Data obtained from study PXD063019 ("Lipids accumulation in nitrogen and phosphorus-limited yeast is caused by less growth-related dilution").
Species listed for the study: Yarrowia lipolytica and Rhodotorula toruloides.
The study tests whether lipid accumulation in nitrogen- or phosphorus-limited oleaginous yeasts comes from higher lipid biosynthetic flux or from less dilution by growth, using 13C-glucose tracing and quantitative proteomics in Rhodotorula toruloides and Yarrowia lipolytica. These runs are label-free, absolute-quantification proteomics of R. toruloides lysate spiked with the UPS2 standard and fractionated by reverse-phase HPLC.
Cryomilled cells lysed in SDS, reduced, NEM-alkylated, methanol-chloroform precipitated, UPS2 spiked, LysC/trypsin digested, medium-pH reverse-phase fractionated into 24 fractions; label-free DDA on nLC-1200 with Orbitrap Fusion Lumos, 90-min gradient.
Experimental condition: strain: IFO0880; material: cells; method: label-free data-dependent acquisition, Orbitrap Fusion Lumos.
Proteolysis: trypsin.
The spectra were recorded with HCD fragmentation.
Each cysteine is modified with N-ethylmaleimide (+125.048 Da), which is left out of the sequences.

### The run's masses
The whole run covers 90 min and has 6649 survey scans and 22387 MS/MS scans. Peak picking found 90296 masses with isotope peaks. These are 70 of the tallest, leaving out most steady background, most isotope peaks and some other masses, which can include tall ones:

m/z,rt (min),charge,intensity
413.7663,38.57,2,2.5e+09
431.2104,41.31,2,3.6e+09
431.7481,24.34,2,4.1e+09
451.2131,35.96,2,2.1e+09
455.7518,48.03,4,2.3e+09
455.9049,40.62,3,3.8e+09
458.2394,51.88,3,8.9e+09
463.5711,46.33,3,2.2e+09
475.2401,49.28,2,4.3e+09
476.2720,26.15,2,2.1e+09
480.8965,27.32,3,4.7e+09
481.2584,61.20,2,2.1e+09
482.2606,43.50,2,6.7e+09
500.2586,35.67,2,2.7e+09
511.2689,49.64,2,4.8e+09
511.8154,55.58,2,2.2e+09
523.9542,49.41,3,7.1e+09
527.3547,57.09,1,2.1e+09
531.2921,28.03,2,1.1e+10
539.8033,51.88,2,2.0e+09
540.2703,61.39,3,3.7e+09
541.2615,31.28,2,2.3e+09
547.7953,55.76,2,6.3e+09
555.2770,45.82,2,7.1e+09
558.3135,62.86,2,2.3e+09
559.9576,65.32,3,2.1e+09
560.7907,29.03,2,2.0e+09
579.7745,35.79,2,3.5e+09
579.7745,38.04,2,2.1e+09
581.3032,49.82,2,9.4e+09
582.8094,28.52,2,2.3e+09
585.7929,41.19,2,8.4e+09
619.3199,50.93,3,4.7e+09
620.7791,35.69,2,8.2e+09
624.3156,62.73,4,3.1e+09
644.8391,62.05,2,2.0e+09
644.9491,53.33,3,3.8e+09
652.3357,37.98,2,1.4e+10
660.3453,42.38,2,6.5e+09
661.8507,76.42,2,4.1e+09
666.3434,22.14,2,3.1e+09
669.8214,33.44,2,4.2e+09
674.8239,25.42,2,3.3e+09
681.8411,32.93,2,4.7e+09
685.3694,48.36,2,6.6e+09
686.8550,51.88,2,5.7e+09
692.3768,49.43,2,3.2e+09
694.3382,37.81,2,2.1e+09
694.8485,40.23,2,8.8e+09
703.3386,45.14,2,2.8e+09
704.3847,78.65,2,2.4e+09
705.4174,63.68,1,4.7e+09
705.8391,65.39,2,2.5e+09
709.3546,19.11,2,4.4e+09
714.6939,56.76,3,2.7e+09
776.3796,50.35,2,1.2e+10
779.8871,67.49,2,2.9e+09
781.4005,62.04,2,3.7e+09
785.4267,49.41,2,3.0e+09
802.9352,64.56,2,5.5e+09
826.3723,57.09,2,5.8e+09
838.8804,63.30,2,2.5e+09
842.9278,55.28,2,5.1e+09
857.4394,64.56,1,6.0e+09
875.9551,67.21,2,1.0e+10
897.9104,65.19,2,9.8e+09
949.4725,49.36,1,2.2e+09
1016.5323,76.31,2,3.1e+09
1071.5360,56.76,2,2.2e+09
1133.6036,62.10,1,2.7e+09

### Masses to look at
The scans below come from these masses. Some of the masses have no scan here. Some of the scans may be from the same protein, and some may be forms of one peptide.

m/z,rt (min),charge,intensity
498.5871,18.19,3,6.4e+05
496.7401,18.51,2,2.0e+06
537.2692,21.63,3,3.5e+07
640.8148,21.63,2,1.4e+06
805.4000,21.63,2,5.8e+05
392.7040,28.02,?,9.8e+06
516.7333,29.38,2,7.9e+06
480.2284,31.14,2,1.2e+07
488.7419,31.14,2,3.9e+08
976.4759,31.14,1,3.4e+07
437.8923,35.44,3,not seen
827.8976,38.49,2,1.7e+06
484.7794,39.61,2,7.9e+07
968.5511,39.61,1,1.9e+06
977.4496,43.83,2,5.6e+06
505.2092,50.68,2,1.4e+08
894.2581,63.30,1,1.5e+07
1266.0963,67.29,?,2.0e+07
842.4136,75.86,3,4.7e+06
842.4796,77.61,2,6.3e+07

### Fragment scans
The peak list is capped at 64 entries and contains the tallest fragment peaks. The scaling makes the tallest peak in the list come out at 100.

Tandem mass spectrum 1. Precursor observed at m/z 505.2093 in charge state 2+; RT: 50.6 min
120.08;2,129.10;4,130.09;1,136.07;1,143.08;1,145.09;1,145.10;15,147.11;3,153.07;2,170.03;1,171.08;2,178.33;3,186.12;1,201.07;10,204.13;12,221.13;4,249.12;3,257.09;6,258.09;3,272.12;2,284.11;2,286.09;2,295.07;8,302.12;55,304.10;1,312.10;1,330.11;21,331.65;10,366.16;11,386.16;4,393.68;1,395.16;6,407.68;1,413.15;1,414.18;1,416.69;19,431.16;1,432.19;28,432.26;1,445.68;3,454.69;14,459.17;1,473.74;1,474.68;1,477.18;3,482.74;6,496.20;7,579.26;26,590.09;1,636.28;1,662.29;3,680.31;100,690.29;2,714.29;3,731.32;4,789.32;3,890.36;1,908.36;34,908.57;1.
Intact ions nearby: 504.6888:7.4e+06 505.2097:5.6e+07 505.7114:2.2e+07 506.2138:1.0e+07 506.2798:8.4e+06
Best candidate: TCTFCGK
Estimated probability: 0.99
Explained peaks:
120.08  Imm-F
129.10  y1-H2O
130.09  y1-NH3
147.11  y1
186.12  y2-H2O
204.13  y2
221.13  int TF-CO
249.12  int TF
258.09  int CG-CO
286.09  int CG
302.12  a2
312.10  b2-H2O
330.11  b2
331.65  y5-H2O(2+)
413.15  b3-H2O
414.18  y3-H2O
432.19  y3
445.68  y6-H2O(2+)
454.69  y6(2+)
459.17  int CTF-H2O
477.18  int CTF
496.20  precursor-H2O(2+)
579.26  y4
662.29  y5-H2O
680.31  y5
908.36  y6

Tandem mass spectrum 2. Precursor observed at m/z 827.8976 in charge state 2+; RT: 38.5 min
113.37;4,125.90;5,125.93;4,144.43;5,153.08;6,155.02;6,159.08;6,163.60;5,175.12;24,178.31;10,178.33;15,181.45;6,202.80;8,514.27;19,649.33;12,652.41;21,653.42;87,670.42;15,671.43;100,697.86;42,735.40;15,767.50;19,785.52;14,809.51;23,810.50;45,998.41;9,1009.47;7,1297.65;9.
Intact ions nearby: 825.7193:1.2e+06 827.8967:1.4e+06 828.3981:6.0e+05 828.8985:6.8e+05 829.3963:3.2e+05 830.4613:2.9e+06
Best candidate: unassigned

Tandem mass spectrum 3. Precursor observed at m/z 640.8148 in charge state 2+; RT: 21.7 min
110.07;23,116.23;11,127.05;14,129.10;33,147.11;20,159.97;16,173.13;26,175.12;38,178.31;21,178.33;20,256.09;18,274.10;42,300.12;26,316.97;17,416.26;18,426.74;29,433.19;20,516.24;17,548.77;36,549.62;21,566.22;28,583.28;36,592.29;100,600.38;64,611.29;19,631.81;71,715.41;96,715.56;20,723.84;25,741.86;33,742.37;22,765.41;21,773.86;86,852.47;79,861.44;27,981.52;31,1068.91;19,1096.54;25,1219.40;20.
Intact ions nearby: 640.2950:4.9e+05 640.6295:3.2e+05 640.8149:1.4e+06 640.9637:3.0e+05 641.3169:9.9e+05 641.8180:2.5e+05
Best candidate: PSDEHDALIQR
Estimated probability: 0.99
Explained peaks:
110.07  Imm-H
175.12  y1
300.12  b3
416.26  y3
426.74  y7(2+)
433.19  b8(2+)
548.77  y9(2+)
566.22  b5
583.28  y10-H2O(2+)
592.29  y10(2+)
600.38  y5
631.81  precursor-H2O(2+)
715.41  y6
852.47  y7
981.52  y8
1096.54  y9

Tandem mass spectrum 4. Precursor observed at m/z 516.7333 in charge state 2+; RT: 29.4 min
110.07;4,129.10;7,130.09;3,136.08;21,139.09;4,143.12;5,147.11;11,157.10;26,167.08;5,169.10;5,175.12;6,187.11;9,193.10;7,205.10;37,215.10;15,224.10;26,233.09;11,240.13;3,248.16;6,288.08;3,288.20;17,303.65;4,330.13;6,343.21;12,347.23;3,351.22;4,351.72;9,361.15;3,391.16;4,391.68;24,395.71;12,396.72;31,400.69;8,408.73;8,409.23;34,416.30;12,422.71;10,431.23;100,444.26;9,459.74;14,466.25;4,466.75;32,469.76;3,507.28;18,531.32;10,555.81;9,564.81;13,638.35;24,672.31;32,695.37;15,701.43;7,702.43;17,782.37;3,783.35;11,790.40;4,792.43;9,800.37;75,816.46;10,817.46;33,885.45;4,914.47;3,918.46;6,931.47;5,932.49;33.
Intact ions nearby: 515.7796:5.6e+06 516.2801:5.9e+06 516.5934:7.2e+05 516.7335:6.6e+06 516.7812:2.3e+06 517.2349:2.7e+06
Best candidate: TMQCTPAR
Estimated probability: 0.99
Explained peaks:
175.12  y1
205.10  a2
233.09  b2
343.21  y3
361.15  b3
391.68  y6-H2O(2+)
400.69  y6(2+)
444.26  y4
672.31  y5
782.37  y6-H2O
783.35  y6-NH3
800.37  y6
Looks chimeric with: VDDGLDIRK (2+, m/z 515.78): y1 147.11, b2 215.10, b3 330.13, y3 416.30, y4 531.32, y6 701.43, y7 816.46

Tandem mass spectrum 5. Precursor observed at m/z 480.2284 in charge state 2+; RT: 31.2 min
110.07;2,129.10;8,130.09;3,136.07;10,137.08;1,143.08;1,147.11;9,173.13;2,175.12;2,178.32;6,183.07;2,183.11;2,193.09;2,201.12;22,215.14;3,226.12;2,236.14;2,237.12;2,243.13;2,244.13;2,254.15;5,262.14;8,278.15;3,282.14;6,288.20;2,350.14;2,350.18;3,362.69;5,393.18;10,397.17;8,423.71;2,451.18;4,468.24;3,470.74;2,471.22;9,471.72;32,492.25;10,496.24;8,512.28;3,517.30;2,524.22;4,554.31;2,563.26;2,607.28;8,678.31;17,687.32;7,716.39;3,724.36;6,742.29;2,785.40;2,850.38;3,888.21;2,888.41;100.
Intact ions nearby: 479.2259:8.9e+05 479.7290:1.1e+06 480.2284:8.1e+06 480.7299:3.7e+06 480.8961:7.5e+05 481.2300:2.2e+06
Best candidate: AQ[Ammonia-loss]VADVMDK
Estimated probability: 0.70
Explained peaks:
129.10  y1-H2O
130.09  y1-NH3
147.11  y1
183.07  b2
244.13  y2-H2O
254.15  a3
262.14  y2
282.14  b3
393.18  y3
397.17  int Q[Ammonia-loss]VAD
451.18  b5-NH3
471.22  precursor-H2O(2+)
471.72  precursor-NH3(2+)
492.25  y4
607.28  y5
678.31  y6
888.41  y8

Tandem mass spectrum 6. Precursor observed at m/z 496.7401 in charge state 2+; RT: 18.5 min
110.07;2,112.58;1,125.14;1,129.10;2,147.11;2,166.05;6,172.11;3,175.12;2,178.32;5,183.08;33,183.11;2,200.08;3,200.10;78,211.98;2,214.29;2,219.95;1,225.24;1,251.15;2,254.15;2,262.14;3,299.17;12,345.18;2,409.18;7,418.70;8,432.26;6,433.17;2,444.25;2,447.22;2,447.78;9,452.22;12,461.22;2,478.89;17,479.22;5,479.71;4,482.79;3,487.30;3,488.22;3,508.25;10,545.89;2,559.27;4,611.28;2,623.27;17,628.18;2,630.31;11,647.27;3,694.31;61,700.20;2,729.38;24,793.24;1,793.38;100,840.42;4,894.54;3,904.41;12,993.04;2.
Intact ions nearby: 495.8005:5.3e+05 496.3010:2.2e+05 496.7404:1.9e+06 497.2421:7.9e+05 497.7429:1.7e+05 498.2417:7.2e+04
Best candidate: AQVADVM[Oxidation]DK
Estimated probability: 0.99
Explained peaks:
129.10  y1-H2O
147.11  y1
172.11  a2
183.08  b2-NH3
200.10  b2
262.14  y2
299.17  b3
345.18  y3-CH4SO
409.18  y3
444.25  y4-CH4SO
452.22  y8-H2O(2+)
461.22  y8(2+)
488.22  precursor-NH3(2+)
508.25  y4
559.27  y5-CH4SO
623.27  y5
630.31  y6-CH4SO
694.31  y6
729.38  y7-CH4SO
793.38  y7
904.41  y8-NH3

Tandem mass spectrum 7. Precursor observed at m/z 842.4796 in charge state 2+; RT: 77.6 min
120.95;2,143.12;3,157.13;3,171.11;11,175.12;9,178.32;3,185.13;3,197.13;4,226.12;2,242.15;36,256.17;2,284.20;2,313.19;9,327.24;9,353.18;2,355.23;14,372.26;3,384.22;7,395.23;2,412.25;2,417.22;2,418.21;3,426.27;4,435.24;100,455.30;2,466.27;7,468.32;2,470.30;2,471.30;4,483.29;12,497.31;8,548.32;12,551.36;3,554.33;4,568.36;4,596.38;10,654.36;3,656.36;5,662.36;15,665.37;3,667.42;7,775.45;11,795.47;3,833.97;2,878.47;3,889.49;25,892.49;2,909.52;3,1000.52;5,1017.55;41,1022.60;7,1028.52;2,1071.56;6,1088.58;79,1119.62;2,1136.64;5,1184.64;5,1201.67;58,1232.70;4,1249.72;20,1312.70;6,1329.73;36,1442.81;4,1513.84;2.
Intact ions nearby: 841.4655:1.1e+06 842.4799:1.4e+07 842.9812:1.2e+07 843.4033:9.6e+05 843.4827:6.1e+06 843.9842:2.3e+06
Best candidate: VAALQLAQNLNIPYR
Estimated probability: 0.99
Explained peaks:
143.12  a2
157.13  int AL-CO
171.11  b2
175.12  y1
185.13  int AL
242.15  b3
256.17  int AAL
313.19  int ALQ
327.24  a4
355.23  b4
384.22  int AALQ
417.22  y3-H2O
418.21  y3-NH3
426.27  int ALQL
435.24  y3
455.30  a5
466.27  b5-NH3
483.29  b5
548.32  y4
596.38  b6
662.36  y5
665.37  y11(2+)
667.42  b7
775.45  y6
795.47  b8
833.97  precursor-NH3(2+)
889.49  y7
892.49  b9-NH3
909.52  b9
1000.52  y8-NH3
1017.55  y8
1022.60  b10
1071.56  y9-NH3
1088.58  y9
1119.62  b11-NH3
1136.64  b11
1184.64  y10-NH3
1201.67  y10
1232.70  b12-NH3
1249.72  b12
1312.70  y11-NH3
1329.73  y11
1442.81  y12
1513.84  y13

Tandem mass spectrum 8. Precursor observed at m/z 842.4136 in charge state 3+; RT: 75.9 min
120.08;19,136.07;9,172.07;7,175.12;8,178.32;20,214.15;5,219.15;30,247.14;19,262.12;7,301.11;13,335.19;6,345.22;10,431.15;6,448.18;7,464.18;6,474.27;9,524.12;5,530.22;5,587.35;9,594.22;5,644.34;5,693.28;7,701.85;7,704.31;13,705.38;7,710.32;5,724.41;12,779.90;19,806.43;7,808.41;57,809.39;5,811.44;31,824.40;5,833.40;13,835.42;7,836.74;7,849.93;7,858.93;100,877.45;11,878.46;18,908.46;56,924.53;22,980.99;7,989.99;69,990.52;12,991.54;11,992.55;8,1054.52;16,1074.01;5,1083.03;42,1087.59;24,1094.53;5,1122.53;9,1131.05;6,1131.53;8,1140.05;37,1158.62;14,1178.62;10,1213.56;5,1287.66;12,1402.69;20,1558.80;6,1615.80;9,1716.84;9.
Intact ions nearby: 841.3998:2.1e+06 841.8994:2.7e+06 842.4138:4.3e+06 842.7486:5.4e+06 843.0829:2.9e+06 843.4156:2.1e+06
Best candidate: VFNGEYVTGGVDEAYLSHIEGLR
Estimated probability: 0.99
Explained peaks:
120.08  Imm-F
136.07  Imm-Y
172.07  int NG
175.12  y1
219.15  a2
247.14  b2
262.12  int FN
301.11  int NGE
345.22  y3
448.18  int FNGE
464.18  int NGEY
474.27  y4
530.22  b5-NH3
587.35  y5
644.34  y11(2+)
693.28  b6-NH3
701.85  y12(2+)
710.32  b6
724.41  y6
779.90  y14(2+)
808.41  y15(2+)
809.39  y22(3+)
811.44  y7
836.74  precursor-NH3(3+)
849.93  y16-H2O(2+)
858.93  y16(2+)
908.46  y17(2+)
924.53  y8
980.99  y18-H2O(2+)
989.99  y18(2+)
1054.52  y19(2+)
1074.01  y20-H2O(2+)
1083.03  y20(2+)
1087.59  y9
1131.05  y21-H2O(2+)
1131.53  y21-NH3(2+)
1140.05  y21(2+)
1158.62  y10
1287.66  y11
1402.69  y12
1558.80  y14
1615.80  y15
1716.84  y16

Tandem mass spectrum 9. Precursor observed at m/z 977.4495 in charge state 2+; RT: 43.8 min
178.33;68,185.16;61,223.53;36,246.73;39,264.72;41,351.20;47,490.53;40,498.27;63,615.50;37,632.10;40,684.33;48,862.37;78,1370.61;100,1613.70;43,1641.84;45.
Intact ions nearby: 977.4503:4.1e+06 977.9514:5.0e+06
Best candidate: IVQNESDQNNQGEFGFK
Estimated probability: 0.90
Explained peaks:
185.16  a2
351.20  y3
498.27  y4
684.33  y6
862.37  y15-H2O(2+)
1370.61  y12
1613.70  y14

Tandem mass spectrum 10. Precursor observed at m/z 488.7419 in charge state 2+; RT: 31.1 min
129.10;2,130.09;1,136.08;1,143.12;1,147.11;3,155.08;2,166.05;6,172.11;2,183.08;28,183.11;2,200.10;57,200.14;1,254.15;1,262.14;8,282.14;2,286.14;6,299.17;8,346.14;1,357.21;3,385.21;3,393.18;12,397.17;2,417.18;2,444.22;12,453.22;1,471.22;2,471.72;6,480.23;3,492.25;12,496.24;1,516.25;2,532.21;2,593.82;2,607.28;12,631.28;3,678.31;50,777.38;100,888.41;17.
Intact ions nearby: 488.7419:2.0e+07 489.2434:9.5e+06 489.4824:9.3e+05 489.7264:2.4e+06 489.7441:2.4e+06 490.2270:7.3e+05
Compared with scan 6, the neutral mass is about 16.00 Da lighter. Recurring here: scan 6's b2, b3, y1 and y2. Moved by the same mass: scan 6's y3 to 393.18, y4 to 492.25, y5 to 607.28, y6 to 678.31, y7 to 777.38.
Best candidate: AQVADVMDK
Estimated probability: 0.99
Explained peaks:
129.10  y1-H2O
130.09  y1-NH3
147.11  y1
172.11  a2
183.08  b2-NH3
200.10  b2
262.14  y2
282.14  b3-NH3
286.14  int VAD
299.17  b3
346.14  int DVM
385.21  int VADV
393.18  y3
417.18  int ADVM
444.22  y8-H2O(2+)
453.22  y8(2+)
480.23  precursor-NH3(2+)
492.25  y4
607.28  y5
678.31  y6
777.38  y7
888.41  y8-NH3

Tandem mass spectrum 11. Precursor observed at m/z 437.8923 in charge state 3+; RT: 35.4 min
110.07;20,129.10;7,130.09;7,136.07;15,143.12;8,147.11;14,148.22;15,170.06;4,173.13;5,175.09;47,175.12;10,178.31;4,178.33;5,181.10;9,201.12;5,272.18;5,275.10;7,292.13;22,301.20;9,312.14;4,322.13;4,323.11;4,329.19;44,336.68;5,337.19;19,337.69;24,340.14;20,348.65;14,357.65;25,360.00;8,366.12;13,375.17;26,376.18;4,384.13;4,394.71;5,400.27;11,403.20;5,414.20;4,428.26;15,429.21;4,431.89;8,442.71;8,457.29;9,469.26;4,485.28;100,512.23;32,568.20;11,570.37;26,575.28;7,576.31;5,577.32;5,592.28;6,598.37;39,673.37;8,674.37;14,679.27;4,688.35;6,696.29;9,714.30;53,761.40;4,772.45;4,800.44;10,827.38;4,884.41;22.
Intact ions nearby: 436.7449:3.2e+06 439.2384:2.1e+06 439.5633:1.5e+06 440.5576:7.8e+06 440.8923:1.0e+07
Best candidate: RTAVGIW[Oxidation]HCK
Estimated probability: 0.90
Explained peaks:
110.07  Imm-H
129.10  y1-H2O
130.09  y1-NH3
147.11  y1
301.20  a3
329.19  b3
340.14  int W[Oxidation]H
357.65  y4(2+)
366.12  int HC
375.17  y2
400.27  a4
414.20  y5(2+)
428.26  b4
431.89  precursor-H2O(3+)
442.71  y6(2+)
457.29  a5
469.26  b8(2+)
485.28  b5
512.23  y3
568.20  int W[Oxidation]HC
570.37  a6
598.37  b6
696.29  y4-H2O
714.30  y4
772.45  a7
800.44  b7
827.38  y5
884.41  y6

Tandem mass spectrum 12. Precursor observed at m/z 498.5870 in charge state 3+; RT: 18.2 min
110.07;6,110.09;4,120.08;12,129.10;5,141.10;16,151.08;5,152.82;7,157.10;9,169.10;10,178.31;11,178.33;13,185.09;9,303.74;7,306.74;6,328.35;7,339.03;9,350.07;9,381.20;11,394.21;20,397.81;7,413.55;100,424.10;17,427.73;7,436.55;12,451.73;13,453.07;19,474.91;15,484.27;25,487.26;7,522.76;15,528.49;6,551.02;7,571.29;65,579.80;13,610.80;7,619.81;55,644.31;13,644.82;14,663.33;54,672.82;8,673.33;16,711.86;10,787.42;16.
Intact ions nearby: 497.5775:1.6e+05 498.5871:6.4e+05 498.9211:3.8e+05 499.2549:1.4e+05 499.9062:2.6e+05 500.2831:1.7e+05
Best candidate: APSPPAAN[Deamidated]GTSNRPR
Estimated probability: 0.99
Explained peaks:
141.10  a2
157.10  int PS-CO
169.10  b2
185.09  int PS
394.21  y7(2+)
413.55  y12(3+)
451.73  y8(2+)
474.91  y14(3+)
522.76  y10(2+)
571.29  y11(2+)
610.80  y12-H2O(2+)
619.81  y12(2+)
663.33  y13(2+)
711.86  y14(2+)
787.42  y7

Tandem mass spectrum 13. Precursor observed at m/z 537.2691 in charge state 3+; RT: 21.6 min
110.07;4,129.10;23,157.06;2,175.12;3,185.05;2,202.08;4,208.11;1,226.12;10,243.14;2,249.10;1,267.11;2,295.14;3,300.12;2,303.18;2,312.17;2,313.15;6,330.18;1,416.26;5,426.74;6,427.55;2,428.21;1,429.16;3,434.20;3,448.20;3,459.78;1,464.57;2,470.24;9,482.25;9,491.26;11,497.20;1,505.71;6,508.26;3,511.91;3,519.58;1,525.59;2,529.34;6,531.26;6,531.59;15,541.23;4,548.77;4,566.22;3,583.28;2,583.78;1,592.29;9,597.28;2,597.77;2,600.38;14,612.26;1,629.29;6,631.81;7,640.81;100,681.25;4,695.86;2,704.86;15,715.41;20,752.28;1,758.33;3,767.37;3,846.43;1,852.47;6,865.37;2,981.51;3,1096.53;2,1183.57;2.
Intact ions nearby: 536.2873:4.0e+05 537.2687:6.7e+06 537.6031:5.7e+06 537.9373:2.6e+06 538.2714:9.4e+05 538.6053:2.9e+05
Against scan 3, this peptide measures about 329.17 Da heavier. Shared peaks include that scan's y5, y6, y7, y7(2+), y8, y9, y9(2+) and y10(2+). Moved by the same mass, divided by the ion's charge: scan 3's b3 to 629.29 (b6 here), b8(2+) to 597.77 (b11(2+) here).
Best candidate: SNKPSDEHDALIQR
Estimated probability: 0.99
Explained peaks:
110.07  Imm-H
175.12  y1
185.05  b2-NH3
202.08  b2
243.14  int NK
249.10  int EH-H2O
267.11  int EH
300.12  int PSD
303.18  y2
312.17  b3-H2O
313.15  b3-NH3
330.18  b3
416.26  y3
426.74  y7(2+)
427.55  y11(3+)
428.21  int KPSD
429.16  int PSDE
448.20  b8(2+)
470.24  y12(3+)
482.25  y8-H2O(2+)
491.26  y8(2+)
497.20  b9-NH3(2+)
505.71  b9(2+)
508.26  y13(3+)
529.34  y4
531.26  precursor-H2O(3+)
531.59  precursor-NH3(3+)
541.23  b10(2+)
548.77  y9(2+)
566.22  int PSDEH
583.28  y10-H2O(2+)
583.78  y10-NH3(2+)
592.29  y10(2+)
597.77  b11(2+)
600.38  y5
612.26  b6-NH3
629.29  b6
631.81  y11-H2O(2+)
640.81  y11(2+)
681.25  int PSDEHD
695.86  y12-H2O(2+)
704.86  y12(2+)
715.41  y6
758.33  b7
852.47  y7
981.51  y8
1096.53  y9
1183.57  y10

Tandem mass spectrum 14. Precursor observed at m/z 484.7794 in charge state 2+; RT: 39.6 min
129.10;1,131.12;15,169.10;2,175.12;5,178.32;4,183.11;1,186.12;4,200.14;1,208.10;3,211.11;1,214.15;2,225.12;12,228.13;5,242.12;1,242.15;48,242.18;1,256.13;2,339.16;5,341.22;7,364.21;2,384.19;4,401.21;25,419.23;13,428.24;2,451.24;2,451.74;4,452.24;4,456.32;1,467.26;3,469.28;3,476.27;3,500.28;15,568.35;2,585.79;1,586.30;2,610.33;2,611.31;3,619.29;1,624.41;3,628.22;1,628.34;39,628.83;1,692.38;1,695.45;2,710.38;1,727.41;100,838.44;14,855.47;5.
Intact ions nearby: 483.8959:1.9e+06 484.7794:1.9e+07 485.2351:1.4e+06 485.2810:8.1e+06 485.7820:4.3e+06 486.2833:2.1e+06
Best candidate: LQVQVPER
Estimated probability: 0.99
Explained peaks:
175.12  y1
200.14  int QV-CO
214.15  a2
225.12  b2-NH3
228.13  int QV
242.15  b2
341.22  b3
364.21  y6(2+)
384.19  y3-NH3
401.21  y3
419.23  y7-H2O(2+)
428.24  y7(2+)
469.28  b4
476.27  precursor-NH3(2+)
500.28  y4
568.35  b5
610.33  y5-H2O
611.31  y5-NH3
628.34  y5
710.38  y6-NH3
727.41  y6
838.44  y7-NH3
855.47  y7

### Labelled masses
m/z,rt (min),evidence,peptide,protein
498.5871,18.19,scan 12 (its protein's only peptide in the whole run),APSPPAAN[Deamidated]GTSNRPR,IPT/TIG domain-containing protein (A0A0K3CN29) (rests on one peptide)
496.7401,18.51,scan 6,AQVADVM[Oxidation]DK,ATP phosphoribosyltransferase (A0A2T0A1B0)
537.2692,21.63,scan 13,SNKPSDEHDALIQR,ATP phosphoribosyltransferase (A0A2T0A1B0)
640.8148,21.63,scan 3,PSDEHDALIQR,ATP phosphoribosyltransferase (A0A2T0A1B0)
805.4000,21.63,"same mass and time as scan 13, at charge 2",SNKPSDEHDALIQR,ATP phosphoribosyltransferase (A0A2T0A1B0)
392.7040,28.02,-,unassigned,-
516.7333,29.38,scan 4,TMQCTPAR,Amidophosphoribosyltransferase (A0A061AZL1)
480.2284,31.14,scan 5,AQ[Ammonia-loss]VADVMDK (uncertain),"ATP phosphoribosyltransferase (A0A2T0A1B0), if the peptide is right"
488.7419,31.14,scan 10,AQVADVMDK,ATP phosphoribosyltransferase (A0A2T0A1B0)
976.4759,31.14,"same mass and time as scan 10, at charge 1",AQVADVMDK,ATP phosphoribosyltransferase (A0A2T0A1B0)
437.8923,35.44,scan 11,RTAVGIW[Oxidation]HCK,60S ribosomal protein L37a (A0A061BBT3)
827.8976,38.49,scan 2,unassigned,-
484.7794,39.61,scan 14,LQVQVPER,ATP phosphoribosyltransferase (A0A2T0A1B0)
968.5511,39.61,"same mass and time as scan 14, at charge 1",LQVQVPER,ATP phosphoribosyltransferase (A0A2T0A1B0)
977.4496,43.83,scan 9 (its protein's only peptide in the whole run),IVQNESDQNNQGEFGFK,COP9 signalosome complex subunit 2 (A0A0K3C3R4) (rests on one peptide)
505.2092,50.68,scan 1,TCTFCGK,60S ribosomal protein L37a (A0A061BBT3)
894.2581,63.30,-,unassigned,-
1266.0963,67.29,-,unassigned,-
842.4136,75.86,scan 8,VFNGEYVTGGVDEAYLSHIEGLR,Amidophosphoribosyltransferase (A0A061AZL1)
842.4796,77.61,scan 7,VAALQLAQNLNIPYR,Amidophosphoribosyltransferase (A0A061AZL1)

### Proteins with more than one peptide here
- Scans 1 and 11: 2 peptides of 60S ribosomal protein L37a (FGENESH: predicted gene_2.640, A0A061BBT3). These scans cover residues 38-44 and 49-58 of its 92 residues.
- Scans 3, 6, 10, 13 and 14: 4 peptides of ATP phosphoribosyltransferase (AAT19DRAFT_9888, A0A2T0A1B0). These scans cover residues 105-112, 204-217 and 276-284 of its 303 residues. Scan 5 may belong here too.
- Scans 4, 7 and 8: 3 peptides of Amidophosphoribosyltransferase (RHTO0S_07e06106g, A0A061AZL1). These scans cover residues 244-251, 313-327 and 466-488 of its 566 residues.